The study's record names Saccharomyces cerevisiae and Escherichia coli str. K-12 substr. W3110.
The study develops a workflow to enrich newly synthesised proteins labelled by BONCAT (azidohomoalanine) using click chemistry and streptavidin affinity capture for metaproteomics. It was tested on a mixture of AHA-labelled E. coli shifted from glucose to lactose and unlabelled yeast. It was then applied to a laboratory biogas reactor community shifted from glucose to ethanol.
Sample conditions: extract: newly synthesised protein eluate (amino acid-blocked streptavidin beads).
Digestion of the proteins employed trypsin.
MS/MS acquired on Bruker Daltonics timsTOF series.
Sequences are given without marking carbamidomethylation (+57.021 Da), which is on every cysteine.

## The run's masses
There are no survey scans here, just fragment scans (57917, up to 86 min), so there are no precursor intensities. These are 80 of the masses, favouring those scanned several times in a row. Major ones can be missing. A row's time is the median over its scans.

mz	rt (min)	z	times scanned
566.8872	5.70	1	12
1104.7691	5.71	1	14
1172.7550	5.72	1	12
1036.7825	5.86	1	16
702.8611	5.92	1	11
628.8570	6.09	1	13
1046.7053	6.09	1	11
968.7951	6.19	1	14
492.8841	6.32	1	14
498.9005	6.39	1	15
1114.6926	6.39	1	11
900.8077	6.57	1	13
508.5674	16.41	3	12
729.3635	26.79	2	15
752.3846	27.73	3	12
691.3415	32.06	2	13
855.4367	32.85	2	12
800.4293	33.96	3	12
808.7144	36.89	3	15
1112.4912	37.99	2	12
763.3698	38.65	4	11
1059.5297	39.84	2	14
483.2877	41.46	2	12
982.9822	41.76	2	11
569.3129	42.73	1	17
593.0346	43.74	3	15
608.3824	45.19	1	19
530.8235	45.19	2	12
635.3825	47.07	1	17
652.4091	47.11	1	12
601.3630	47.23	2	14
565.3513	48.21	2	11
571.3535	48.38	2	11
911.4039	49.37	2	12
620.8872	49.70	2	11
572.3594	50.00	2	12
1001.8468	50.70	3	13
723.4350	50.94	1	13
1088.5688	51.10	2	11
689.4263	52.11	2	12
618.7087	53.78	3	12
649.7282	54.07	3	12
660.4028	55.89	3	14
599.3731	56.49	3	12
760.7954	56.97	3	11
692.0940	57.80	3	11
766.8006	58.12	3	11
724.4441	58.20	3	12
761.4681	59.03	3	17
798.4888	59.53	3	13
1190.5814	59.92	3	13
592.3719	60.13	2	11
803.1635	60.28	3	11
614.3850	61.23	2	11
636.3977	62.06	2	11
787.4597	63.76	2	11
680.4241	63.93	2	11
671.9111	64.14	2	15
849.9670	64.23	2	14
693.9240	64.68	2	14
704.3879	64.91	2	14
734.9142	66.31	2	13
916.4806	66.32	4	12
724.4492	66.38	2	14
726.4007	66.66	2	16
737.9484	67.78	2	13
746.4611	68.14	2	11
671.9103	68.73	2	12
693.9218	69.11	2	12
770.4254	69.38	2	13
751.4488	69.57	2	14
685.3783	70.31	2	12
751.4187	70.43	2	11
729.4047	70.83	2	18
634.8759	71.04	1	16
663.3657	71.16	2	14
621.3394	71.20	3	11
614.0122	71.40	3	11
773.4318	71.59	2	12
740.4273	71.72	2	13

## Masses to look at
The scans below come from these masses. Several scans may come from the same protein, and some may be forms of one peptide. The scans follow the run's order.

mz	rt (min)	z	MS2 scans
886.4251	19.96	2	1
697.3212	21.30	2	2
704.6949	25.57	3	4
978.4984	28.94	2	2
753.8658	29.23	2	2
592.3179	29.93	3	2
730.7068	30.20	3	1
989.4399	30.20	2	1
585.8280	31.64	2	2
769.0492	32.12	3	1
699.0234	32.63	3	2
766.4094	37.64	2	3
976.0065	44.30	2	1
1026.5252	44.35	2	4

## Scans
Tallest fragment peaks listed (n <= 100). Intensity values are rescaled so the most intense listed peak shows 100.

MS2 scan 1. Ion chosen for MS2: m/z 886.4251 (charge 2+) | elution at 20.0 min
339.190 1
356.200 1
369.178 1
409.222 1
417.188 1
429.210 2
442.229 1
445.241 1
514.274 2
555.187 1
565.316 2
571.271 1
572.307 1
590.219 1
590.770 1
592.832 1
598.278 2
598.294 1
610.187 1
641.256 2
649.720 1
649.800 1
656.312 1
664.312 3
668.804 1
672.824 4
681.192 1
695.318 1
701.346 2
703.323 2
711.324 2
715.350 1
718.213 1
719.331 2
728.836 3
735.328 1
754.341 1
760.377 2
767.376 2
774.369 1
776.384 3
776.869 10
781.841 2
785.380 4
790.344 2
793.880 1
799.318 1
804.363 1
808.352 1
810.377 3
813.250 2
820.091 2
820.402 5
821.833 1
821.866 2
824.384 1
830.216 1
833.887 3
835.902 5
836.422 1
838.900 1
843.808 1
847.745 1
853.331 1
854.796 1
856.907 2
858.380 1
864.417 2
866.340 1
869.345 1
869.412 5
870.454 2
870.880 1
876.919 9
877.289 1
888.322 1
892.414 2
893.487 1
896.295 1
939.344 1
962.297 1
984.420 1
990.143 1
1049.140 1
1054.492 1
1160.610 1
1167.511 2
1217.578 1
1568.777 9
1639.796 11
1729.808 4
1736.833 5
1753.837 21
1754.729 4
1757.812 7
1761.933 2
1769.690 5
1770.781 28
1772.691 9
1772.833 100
Best match: unidentified

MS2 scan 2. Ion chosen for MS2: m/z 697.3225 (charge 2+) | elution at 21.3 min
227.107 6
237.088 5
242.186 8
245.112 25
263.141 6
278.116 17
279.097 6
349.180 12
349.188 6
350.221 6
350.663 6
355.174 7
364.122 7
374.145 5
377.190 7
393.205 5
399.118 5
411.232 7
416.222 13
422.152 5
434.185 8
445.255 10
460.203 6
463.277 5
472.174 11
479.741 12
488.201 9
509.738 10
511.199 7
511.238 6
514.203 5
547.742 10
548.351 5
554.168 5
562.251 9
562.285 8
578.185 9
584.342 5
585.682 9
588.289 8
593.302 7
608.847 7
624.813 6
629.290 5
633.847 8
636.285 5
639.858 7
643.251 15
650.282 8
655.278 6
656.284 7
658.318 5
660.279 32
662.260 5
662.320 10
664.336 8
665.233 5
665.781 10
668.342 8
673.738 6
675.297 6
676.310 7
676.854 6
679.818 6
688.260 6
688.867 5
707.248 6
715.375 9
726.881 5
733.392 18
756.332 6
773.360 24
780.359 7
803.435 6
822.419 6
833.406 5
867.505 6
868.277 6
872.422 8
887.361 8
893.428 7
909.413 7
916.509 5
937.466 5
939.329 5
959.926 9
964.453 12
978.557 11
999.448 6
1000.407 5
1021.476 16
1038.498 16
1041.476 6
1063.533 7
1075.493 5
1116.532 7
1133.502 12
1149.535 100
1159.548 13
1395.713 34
Best match: GGYVLKDCAGQPE (99%)
From: Transketolase 1 (tktA, P27302)
Peak labels: 1149.535 [b11], 245.112 [y2], 733.392 [b7], 278.116 [b3], 1021.476 [b10], 643.251 [y6-H2O], 964.453 [b9], 715.375 [b7-H2O], 887.361 [y8-NH3], 893.428 [b8], 1116.532 [y10], 999.448 [y9-H2O], 511.238 [b10++]

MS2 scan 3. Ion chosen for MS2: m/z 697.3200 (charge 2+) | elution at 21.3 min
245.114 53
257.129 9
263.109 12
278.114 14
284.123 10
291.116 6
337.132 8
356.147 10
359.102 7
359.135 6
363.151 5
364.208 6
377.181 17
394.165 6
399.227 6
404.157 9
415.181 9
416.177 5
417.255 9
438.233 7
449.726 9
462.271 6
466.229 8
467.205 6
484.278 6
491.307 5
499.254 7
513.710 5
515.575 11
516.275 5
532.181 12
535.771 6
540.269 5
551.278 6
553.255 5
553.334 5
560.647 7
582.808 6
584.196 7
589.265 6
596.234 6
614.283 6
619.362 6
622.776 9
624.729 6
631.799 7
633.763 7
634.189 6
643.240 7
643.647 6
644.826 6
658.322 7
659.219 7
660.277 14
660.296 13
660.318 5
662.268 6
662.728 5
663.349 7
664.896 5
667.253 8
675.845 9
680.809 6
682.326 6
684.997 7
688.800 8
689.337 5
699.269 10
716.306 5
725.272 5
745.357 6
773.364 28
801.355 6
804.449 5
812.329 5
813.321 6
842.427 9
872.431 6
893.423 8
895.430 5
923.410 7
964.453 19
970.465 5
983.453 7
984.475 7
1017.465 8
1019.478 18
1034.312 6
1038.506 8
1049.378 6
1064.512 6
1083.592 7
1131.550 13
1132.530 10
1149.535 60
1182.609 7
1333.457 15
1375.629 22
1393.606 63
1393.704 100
Same precursor as scan 2 and at about the same time. Shared peaks include that scan's b3, b8, b9, b11 and y2.
Best match: GGYVLKDCAGQPE (60%)
From: Transketolase 1 (tktA, P27302), if the peptide is right
Peak labels: 1149.535 [b11], 245.114 [y2], 964.453 [b9], 377.181 [b4], 278.114 [b3], 660.296 [y12-NH3++], 356.147 [y3-NH3], 404.157 [internal-KDC], 688.800 [precursor-NH3++], 893.423 [b8], 1017.465 [y9]

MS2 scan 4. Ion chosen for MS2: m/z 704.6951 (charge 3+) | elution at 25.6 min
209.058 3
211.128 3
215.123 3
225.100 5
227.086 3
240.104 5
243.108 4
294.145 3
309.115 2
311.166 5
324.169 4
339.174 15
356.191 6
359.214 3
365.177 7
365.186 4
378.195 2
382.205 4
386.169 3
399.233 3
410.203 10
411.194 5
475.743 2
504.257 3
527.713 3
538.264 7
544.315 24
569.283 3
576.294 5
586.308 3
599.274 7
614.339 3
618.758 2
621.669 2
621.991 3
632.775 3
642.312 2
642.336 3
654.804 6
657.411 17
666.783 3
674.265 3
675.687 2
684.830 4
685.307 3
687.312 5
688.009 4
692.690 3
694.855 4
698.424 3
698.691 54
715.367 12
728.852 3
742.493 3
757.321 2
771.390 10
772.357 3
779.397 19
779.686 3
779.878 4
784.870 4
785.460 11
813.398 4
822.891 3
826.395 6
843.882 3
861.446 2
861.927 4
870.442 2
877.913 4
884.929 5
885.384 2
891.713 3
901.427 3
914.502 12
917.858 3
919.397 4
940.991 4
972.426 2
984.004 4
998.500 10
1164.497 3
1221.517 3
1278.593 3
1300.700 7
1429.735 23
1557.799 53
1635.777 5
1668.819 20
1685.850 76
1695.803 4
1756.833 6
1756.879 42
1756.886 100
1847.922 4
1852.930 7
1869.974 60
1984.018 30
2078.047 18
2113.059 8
Best match: QNLAQQERTEEQLANIAR (99%)
From: Transketolase 1 (tktA, P27302)
Peak labels: 1756.886 [y15], 1685.850 [y14], 1869.974 [y16], 698.691 [precursor-H2O+++], 1557.799 [y13], 1984.018 [y17], 544.315 [y5], 1429.735 [y12], 1668.819 [y14-NH3], 779.397 [y13++], 657.411 [y6], 715.367 [y12++], 914.502 [y8], 785.460 [y7], 410.203 [b4-NH3], 1300.700 [y11], 538.264 [b5-NH3], 1852.930 [y16-NH3], 356.191 [b3], 225.100 [b2-H2O], 984.004 [y17-NH3++], 243.108 [b2], 386.169 [internal-QQE], 642.336 [y11-NH3++], 870.442 [y15-NH3++], 475.743 [b8-H2O++]

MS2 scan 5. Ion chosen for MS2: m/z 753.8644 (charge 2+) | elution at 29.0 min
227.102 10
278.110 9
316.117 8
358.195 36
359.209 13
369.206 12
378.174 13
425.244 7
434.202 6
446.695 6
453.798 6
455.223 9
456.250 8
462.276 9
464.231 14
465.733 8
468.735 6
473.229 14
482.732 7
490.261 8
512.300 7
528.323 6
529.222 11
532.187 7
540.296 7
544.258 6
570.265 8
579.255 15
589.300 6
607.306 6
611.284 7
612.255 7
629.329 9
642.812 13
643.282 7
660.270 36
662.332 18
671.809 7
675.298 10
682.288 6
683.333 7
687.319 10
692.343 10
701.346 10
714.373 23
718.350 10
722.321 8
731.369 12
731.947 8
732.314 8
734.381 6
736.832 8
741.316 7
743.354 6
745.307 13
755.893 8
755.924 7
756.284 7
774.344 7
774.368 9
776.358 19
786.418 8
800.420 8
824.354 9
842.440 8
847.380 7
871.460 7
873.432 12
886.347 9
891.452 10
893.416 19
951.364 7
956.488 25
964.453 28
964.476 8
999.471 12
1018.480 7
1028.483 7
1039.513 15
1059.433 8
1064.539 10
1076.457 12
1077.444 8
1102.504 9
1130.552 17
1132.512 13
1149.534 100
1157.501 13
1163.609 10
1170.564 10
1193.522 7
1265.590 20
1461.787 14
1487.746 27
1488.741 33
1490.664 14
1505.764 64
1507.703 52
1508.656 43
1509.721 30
Compared with scan 2, this peptide measures about 113.08 Da heavier. Recurring here: that scan's b3, b8, b9 and b11. Shifted by that mass: that scan's y2 to 358.195 (y3 here).
Best match: GGYVLKDCAGQPEL (99%)
From: Transketolase 1 (tktA, P27302)
Peak labels: 1149.534 [b11], 358.195 [y3], 964.453 [b9], 893.416 [b8], 1130.552 [y10], 1132.512 [b11-NH3], 999.471 [y9-H2O], 278.110 [b3], 490.261 [b5], 482.732 [b9++], 774.344 [y7]

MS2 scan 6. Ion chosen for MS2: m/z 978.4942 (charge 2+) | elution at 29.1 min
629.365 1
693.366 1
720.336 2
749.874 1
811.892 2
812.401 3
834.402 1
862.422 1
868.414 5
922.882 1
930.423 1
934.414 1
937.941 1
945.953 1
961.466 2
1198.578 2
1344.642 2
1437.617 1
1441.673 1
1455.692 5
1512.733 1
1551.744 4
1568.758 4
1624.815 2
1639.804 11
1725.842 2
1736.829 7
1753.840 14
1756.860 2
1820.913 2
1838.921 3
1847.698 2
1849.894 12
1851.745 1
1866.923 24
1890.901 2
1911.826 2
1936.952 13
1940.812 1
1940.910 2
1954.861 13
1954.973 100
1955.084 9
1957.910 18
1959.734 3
Best match: QNLAQQERTEEQLANIA (99%)
From: Transketolase 1 (tktA, P27302)
Peak labels: 1866.923 [b16], 1753.840 [b15], 1849.894 [b16-NH3], 1639.804 [b14], 1736.829 [b15-NH3], 868.414 [b15-H2O++], 1455.692 [b12], 1568.758 [b13], 1551.744 [b13-NH3], 812.401 [b7], 1198.578 [b10], 1725.842 [a15], 811.892 [b14-NH3++], 1512.733 [y13-NH3], 629.365 [y6]

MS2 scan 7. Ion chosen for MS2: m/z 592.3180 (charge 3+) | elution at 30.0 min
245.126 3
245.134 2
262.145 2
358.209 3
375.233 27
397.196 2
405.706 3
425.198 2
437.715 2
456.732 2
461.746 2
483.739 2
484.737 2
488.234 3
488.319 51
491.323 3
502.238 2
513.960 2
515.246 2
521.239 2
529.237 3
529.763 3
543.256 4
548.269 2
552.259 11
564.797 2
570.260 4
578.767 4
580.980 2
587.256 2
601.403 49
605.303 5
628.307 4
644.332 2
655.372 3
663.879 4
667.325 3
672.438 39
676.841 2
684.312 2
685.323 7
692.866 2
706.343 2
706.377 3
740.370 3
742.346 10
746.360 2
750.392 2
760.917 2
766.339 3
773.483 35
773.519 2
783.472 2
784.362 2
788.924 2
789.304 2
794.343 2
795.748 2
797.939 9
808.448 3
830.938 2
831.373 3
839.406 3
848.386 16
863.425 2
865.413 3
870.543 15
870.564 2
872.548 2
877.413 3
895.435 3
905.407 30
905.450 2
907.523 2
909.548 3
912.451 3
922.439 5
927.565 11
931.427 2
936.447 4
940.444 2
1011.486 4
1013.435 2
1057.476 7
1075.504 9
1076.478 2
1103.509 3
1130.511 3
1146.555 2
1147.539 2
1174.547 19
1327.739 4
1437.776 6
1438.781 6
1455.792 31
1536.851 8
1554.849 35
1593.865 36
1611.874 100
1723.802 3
Best match: YGVERQDGPTALILSR (99%)
From: Transketolase 1 (tktA, P27302)
Peak labels: 1611.874 [y15], 488.319 [y4], 601.403 [y5], 672.438 [y6], 1593.865 [y15-H2O], 1554.849 [y14], 773.483 [y7], 1455.792 [y13], 905.407 [b8], 375.233 [y3], 1174.547 [b11], 848.386 [b7], 870.543 [y8], 927.565 [y9], 552.259 [b10++], 797.939 [y15-NH3++], 1536.851 [y14-H2O], 1438.781 [y13-NH3], 1437.776 [y13-H2O], 605.303 [b5], 543.256 [b10-H2O++], 578.767 [b11-H2O++], 663.879 [y12++], 1103.509 [b10], 877.413 [a8], 655.372 [y12-NH3++], 245.126 [y2-NH3], 529.237 [internal-ERQD], 909.548 [y9-H2O], 831.373 [b7-NH3], 358.209 [y3-NH3], 1146.555 [a11]

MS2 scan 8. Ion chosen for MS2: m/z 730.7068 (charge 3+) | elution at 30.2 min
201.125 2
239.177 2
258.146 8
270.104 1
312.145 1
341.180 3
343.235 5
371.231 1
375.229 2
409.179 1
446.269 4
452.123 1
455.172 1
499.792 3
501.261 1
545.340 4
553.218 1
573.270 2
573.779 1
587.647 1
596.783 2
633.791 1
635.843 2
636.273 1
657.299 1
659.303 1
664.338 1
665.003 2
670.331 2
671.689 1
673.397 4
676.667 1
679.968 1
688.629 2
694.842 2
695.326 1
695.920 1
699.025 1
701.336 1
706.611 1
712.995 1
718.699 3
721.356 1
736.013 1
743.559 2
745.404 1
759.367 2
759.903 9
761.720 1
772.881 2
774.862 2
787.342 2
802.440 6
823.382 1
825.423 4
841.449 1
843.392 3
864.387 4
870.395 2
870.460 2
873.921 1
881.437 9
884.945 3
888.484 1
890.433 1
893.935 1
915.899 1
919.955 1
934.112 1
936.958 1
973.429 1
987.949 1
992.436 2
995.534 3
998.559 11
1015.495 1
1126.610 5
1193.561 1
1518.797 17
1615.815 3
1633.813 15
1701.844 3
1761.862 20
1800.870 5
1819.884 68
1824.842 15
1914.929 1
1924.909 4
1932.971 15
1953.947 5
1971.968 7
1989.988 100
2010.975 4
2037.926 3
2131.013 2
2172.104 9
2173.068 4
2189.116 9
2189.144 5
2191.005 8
Best match: SIGLGEDGPTHQPVEQVASLR (99%)
From: Transketolase 1 (tktA, P27302)
Peak labels: 1989.988 [y19], 1819.884 [y17], 1518.797 [y14], 1932.971 [y18], 1633.813 [y15], 998.559 [y9], 759.903 [y14++], 258.146 [b3], 1971.968 [y19-H2O], 802.440 [y7], 343.235 [a4], 1126.610 [y10], 545.340 [y5], 673.397 [y6], 446.269 [y4], 499.792 [y9++], 1615.815 [y15-H2O], 694.842 [b14++], 596.783 [b12++], 759.367 [b15++], 201.125 [b2], 375.229 [y3], 823.382 [b16++], 371.231 [b4]

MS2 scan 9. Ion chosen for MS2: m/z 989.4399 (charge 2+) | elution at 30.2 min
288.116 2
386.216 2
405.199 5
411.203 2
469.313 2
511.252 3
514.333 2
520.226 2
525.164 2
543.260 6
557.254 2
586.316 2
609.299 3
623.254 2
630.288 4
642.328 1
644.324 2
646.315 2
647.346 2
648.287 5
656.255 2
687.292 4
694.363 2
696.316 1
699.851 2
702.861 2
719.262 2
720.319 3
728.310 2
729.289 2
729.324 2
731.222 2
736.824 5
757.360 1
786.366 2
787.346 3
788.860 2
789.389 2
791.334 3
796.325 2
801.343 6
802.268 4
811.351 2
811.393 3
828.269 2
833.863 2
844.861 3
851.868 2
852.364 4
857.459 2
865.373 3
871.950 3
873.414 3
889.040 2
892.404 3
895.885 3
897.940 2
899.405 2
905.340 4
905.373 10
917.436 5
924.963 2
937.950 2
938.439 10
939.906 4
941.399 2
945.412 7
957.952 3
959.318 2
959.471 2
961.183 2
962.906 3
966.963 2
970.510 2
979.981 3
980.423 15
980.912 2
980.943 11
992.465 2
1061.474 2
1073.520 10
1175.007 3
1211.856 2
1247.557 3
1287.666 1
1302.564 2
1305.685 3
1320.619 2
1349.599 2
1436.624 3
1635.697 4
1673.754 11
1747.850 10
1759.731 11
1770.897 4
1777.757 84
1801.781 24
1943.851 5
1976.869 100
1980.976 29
Best match: VTPNMSTWRPCDQVESA (99%)
From: Transketolase 1 (tktA, P27302)
Peak labels: 1777.757 [y15], 1801.781 [b15], 980.423 [precursor-H2O++], 1759.731 [y15-H2O], 980.943 [precursor-NH3++], 905.373 [y8], 1073.520 [b9], 543.260 [b5], 648.287 [y6], 405.199 [y4], 917.436 [b8], 939.906 [y16++], 630.288 [b6], 892.404 [b15-H2O++], 787.346 [b13++], 1247.557 [y10], 729.289 [internal-PCDQVE], 1061.474 [y9], 288.116 [y3-H2O], 899.405 [b8-H2O]

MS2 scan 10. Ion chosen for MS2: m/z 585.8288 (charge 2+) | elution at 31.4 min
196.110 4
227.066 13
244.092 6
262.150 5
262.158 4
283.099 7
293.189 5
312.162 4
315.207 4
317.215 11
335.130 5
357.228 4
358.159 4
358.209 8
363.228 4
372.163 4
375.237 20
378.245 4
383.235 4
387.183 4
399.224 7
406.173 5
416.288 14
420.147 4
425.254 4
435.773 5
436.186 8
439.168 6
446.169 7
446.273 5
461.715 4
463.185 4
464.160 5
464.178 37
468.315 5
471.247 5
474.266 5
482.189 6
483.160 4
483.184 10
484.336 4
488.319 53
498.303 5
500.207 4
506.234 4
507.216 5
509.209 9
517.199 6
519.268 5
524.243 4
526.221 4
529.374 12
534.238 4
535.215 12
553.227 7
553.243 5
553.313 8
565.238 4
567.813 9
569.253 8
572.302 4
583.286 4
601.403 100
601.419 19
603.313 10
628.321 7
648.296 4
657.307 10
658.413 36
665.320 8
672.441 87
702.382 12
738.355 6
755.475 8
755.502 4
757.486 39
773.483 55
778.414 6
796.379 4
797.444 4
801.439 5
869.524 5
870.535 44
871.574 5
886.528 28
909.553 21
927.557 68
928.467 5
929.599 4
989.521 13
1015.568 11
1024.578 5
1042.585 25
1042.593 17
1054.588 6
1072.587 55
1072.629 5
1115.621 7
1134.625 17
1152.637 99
Relative to scan 7, the neutral mass is about 604.29 Da lighter. Recurring here: scan 7's y3, y4, y5, y6, y7, y8 and y9. Moved by the same mass: that scan's b7 to 244.092 (b2 here).
Best match: QDGPTALILSR (99%)
From: Transketolase 1 (tktA, P27302)
Peak labels: 601.403 [y5], 672.441 [y6], 927.557 [y9], 773.483 [y7], 488.319 [y4], 870.535 [y8], 909.553 [y9-H2O], 375.237 [y3], 1042.593 [y10], 227.066 [b2-NH3], 358.209 [y3-NH3], 665.320 [b7-H2O], 755.475 [y7-H2O], 553.227 [b6-NH3], 283.099 [b3-H2O], 244.092 [b2], 482.189 [b5-NH3], 778.414 [b8-H2O], 262.150 [y2], 435.773 [y8++], 1024.578 [y10-H2O], 357.228 [y3-H2O], 378.245 [y7-H2O++]
Further peaks fit a co-eluting peptide: VGEEVEIVGIK, charge 2, m/z 586.33; its peaks: 317.215 [y3], 416.288 [y4], 529.374 [y5], 658.413 [y6], 886.528 [y8], 1015.568 [y9], 1072.587 [y10]

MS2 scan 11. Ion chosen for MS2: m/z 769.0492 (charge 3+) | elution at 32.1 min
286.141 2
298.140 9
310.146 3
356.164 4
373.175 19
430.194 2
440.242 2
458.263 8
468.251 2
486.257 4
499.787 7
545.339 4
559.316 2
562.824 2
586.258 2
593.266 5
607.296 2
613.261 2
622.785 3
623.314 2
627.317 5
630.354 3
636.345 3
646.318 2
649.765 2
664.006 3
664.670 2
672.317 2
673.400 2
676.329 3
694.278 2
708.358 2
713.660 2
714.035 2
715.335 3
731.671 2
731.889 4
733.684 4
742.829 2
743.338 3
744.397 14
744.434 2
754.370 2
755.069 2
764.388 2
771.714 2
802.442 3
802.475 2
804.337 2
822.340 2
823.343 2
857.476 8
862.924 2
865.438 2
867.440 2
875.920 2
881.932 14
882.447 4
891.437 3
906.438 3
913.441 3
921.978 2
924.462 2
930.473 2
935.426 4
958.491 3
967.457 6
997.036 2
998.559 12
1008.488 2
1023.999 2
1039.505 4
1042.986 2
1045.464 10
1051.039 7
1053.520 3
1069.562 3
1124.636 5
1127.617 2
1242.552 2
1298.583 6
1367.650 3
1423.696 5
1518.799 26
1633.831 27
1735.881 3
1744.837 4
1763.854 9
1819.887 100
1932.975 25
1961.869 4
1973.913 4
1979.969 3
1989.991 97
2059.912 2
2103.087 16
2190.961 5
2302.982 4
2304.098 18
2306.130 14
Against scan 8, the neutral mass is about 115.03 Da heavier. Shared peaks include that scan's y7, y9, y9++, y14, y15, y17, y18 and y19. Shifted by that mass: that scan's b3 to 373.175 (b4 here), b4 to 486.257 (b5 here).
Best match: DSIGLGEDGPTHQPVEQVASLR (99%)
From: Transketolase 1 (tktA, P27302)
Peak labels: 1819.887 [y17], 1989.991 [y19], 1633.831 [y15], 1518.799 [y14], 1932.975 [y18], 373.175 [b4], 2103.087 [y20], 881.932 [y16++], 998.559 [y9], 298.140 [b3-H2O], 458.263 [a5], 499.787 [y9++], 486.257 [b5], 1744.837 [y16-H2O], 545.339 [y5], 743.338 [b15-H2O++], 802.442 [y7], 664.006 [y19+++], 958.491 [y18-NH3++], 468.251 [b5-H2O], 673.400 [y6], 672.317 [b7]

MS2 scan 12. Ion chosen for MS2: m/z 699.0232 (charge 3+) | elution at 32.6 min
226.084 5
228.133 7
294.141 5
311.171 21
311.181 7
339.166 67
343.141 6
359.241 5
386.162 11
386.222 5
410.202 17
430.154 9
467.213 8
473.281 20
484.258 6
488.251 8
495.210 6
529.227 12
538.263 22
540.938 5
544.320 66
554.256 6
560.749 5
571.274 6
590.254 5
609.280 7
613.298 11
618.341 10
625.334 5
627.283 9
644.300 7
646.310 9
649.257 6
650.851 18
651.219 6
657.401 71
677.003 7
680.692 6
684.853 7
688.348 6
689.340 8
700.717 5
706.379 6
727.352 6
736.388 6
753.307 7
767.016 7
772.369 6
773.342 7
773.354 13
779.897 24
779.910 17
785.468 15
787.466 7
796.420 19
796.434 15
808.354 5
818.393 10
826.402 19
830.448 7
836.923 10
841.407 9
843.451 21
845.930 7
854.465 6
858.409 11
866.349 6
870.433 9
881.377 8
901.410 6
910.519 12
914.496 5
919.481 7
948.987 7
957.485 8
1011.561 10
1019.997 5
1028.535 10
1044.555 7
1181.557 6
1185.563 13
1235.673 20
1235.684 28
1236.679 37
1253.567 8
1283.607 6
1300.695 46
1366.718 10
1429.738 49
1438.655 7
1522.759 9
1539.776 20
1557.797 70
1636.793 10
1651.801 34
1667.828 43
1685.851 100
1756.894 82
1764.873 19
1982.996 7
Against scan 4, the neutral mass is about 17.02 Da lighter. The peaks in common include that scan's y6, y7, y8, y11, y12, y13, y14 and y15. Moved by the same mass: that scan's b3 to 339.166.
Best match: (-17.03)-QNLAQQERTEEQLANIAR (98%)
From: Transketolase 1 (tktA, P27302)
Peak labels: 1685.851 [y14], 1756.894 [y15], 657.401 [y6], 1557.797 [y13], 339.166 [b3], 544.320 [y5], 1429.738 [y12], 1300.695 [y11], 1667.828 [y14-H2O], 538.263 [b5], 311.171 [a3], 473.281 [y4], 1539.776 [y13-H2O], 650.851 [y11++], 410.202 [b4], 785.468 [y7], 870.433 [y15-NH3++], 228.133 [internal-NL], 1438.655 [b12], 1181.557 [b10], 226.084 [b2], 359.241 [y3], 914.496 [y8]

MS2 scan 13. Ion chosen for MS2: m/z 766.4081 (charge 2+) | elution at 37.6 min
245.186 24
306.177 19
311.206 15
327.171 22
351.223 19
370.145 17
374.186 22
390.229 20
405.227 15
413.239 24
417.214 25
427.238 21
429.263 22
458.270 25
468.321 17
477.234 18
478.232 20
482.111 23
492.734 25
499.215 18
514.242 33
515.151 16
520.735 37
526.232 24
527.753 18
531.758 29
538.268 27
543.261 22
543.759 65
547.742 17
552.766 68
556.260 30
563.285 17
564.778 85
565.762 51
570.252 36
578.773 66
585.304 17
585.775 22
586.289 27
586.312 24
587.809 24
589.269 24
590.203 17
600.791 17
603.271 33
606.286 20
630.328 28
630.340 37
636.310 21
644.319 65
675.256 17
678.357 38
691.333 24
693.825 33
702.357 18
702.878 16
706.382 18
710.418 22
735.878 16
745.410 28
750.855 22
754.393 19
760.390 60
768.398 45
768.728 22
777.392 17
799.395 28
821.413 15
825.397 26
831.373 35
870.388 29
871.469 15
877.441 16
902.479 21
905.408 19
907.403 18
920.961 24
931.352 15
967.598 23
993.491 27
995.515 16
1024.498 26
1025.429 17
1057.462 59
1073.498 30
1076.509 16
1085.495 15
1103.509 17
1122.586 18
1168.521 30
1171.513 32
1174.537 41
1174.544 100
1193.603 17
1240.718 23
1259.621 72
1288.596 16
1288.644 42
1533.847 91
Compared with scan 7, the neutral mass is about 243.13 Da lighter. Recurring here: that scan's b8, b10 and b11. Moved by the same mass: that scan's y4 to 245.186 (y2 here).
Best match: YGVERQDGPTALIL (55%)
From: Transketolase 1 (tktA, P27302), if the peptide is right
Peak labels: 1174.544 [b11], 578.773 [b11-H2O++], 644.319 [b12++], 492.734 [b9-H2O++], 245.186 [y2], 905.408 [b8], 1103.509 [b10], 1085.495 [b10-H2O]

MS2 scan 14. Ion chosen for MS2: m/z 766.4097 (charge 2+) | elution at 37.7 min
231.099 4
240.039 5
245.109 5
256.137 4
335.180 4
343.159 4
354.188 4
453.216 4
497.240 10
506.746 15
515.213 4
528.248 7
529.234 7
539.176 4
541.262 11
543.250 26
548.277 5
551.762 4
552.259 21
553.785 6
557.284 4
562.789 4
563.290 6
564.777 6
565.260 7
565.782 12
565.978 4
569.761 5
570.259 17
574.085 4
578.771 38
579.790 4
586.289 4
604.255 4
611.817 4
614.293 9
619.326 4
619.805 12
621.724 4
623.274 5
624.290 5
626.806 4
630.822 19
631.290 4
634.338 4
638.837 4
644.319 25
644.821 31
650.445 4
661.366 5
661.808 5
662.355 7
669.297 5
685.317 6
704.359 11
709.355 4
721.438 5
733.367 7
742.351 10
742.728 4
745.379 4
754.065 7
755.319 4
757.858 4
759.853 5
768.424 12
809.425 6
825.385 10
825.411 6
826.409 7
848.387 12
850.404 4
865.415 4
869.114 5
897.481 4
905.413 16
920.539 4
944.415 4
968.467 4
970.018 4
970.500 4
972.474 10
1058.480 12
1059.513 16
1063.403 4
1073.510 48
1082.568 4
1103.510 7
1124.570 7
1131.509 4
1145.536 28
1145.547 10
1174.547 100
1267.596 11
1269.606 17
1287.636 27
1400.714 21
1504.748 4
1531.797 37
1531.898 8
Against scan 7, this peptide measures about 243.13 Da lighter. Shared peaks include that scan's b7, b8, b10, b10++ and b11.
Best match: YGVERQDGPTALIL (98%)
From: Transketolase 1 (tktA, P27302)
Peak labels: 1174.547 [b11], 578.771 [b11-H2O++], 644.821 [b12++ iso1], 1287.636 [b12], 543.250 [b10-H2O++], 644.319 [b12++], 1400.714 [b13], 552.259 [b10++], 905.413 [b8], 848.387 [b7], 733.367 [b6], 529.234 [internal-ERQD], 1103.510 [b10]

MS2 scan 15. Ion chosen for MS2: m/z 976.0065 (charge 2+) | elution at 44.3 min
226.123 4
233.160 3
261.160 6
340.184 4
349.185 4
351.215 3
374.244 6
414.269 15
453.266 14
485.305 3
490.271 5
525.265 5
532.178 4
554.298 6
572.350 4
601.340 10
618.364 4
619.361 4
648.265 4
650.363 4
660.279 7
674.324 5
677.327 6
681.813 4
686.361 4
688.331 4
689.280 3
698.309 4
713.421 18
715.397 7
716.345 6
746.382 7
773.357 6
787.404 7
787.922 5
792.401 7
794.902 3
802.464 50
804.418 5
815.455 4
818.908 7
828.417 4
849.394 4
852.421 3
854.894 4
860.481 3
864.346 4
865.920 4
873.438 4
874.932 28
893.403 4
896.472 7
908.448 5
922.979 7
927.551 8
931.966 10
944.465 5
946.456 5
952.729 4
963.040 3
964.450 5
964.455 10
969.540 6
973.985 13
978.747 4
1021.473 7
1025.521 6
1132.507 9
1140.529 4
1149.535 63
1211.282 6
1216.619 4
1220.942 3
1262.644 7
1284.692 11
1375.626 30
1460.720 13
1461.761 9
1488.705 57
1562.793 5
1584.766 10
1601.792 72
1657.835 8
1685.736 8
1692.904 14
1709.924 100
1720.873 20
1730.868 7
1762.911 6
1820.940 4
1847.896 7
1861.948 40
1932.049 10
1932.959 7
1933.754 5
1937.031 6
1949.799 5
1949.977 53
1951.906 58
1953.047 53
Relative to scan 5, this peptide measures about 444.28 Da heavier. Recurring here: scan 5's b5, b8, b9 and b11. Shifted by that mass: that scan's y3 to 802.464 (y7 here).
Best match: GGYVLKDCAGQPELIFIA (99%)
From: Transketolase 1 (tktA, P27302)
Peak labels: 1601.792 [b15], 1149.535 [b11], 1488.705 [b14], 802.464 [y7], 1861.948 [b17], 1375.626 [b13], 874.932 [b16++], 713.421 [internal-PELIFI], 1460.720 [a14], 601.340 [b6-NH3], 964.455 [b9], 1584.766 [b15-NH3], 1461.761 [y13], 1132.507 [b11-NH3], 792.401 [b15-H2O++], 1021.473 [b10], 1730.868 [b16-H2O], 922.979 [b17-NH3++], 374.244 [internal-LIF], 969.540 [y9-H2O], 787.922 [y14++], 490.271 [b5], 946.456 [b9-H2O], 688.331 [b13++], 865.920 [b16-H2O++], 618.364 [b6], 340.184 [internal-PEL], 893.403 [b8]

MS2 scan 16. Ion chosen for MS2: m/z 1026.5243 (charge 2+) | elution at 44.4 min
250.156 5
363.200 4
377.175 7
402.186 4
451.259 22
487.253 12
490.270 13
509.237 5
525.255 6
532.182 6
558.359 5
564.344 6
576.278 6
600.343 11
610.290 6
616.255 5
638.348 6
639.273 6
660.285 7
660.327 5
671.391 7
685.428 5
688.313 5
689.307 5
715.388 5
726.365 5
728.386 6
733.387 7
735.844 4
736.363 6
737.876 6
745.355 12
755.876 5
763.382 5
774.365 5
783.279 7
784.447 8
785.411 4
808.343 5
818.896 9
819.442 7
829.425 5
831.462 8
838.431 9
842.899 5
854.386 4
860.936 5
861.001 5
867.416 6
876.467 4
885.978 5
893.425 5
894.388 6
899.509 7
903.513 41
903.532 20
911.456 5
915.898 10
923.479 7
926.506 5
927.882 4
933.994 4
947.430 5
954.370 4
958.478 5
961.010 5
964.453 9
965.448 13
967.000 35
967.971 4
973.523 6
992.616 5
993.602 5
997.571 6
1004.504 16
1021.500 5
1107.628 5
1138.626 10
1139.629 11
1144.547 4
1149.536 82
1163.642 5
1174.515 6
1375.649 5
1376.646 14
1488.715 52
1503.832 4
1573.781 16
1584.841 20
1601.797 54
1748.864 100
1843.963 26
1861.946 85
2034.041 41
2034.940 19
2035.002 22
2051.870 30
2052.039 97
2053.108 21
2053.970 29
Compared with scan 15, this peptide measures about 101.04 Da heavier. The peaks in common include scan 15's b5, b9, b11, b13, b14, b15 and b17. Moved by the same mass, divided by the ion's charge: that scan's y7 to 903.513 (y8 here), y14++ to 838.431 (y15++ here).
Best match: GGYVLKDCAGQPELIFIAT (99%)
From: Transketolase 1 (tktA, P27302)
Peak labels: 1748.864 [b16], 2052.039 [precursor], 1861.946 [b17], 1149.536 [b11], 1601.797 [b15], 1488.715 [b14], 903.513 [y8], 967.000 [b18++], 1843.963 [b17-H2O], 451.259 [y4], 490.270 [b5], 600.343 [b6-H2O], 838.431 [y15++], 964.453 [b9], 733.387 [b7], 377.175 [b4], 564.344 [y5], 1375.649 [b13], 715.388 [b7-H2O], 893.425 [b8], 961.010 [y17-NH3++], 947.430 [b9-NH3], 688.313 [b13++], 829.425 [y15-H2O++], 958.478 [b18-NH3++], 735.844 [b14-H2O++]

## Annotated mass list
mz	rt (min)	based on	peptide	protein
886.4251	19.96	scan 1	unknown	-
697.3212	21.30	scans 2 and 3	GGYVLKDCAGQPE	tktA
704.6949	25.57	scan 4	QNLAQQERTEEQLANIAR	tktA
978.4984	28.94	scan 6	QNLAQQERTEEQLANIA	tktA
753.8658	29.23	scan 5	GGYVLKDCAGQPEL	tktA
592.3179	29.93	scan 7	YGVERQDGPTALILSR	tktA
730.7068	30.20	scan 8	SIGLGEDGPTHQPVEQVASLR	tktA
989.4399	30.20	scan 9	VTPNMSTWRPCDQVESA	tktA
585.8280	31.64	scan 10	QDGPTALILSR	tktA
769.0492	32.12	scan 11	DSIGLGEDGPTHQPVEQVASLR	tktA
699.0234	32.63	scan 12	(-17.03)-QNLAQQERTEEQLANIAR	tktA
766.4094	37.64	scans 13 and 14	YGVERQDGPTALIL	tktA
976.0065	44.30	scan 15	GGYVLKDCAGQPELIFIA	tktA
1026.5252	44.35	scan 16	GGYVLKDCAGQPELIFIAT	tktA

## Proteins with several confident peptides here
- Scans 2, 4, 5, 6, 7, 8, 9, 10, 11, 12, 14, 15 and 16: 12 peptides of Transketolase 1 (tktA, P27302). These scans cover residues 462-500 and 505-557 of its 663 residues. Scans 3 and 13 may belong here too.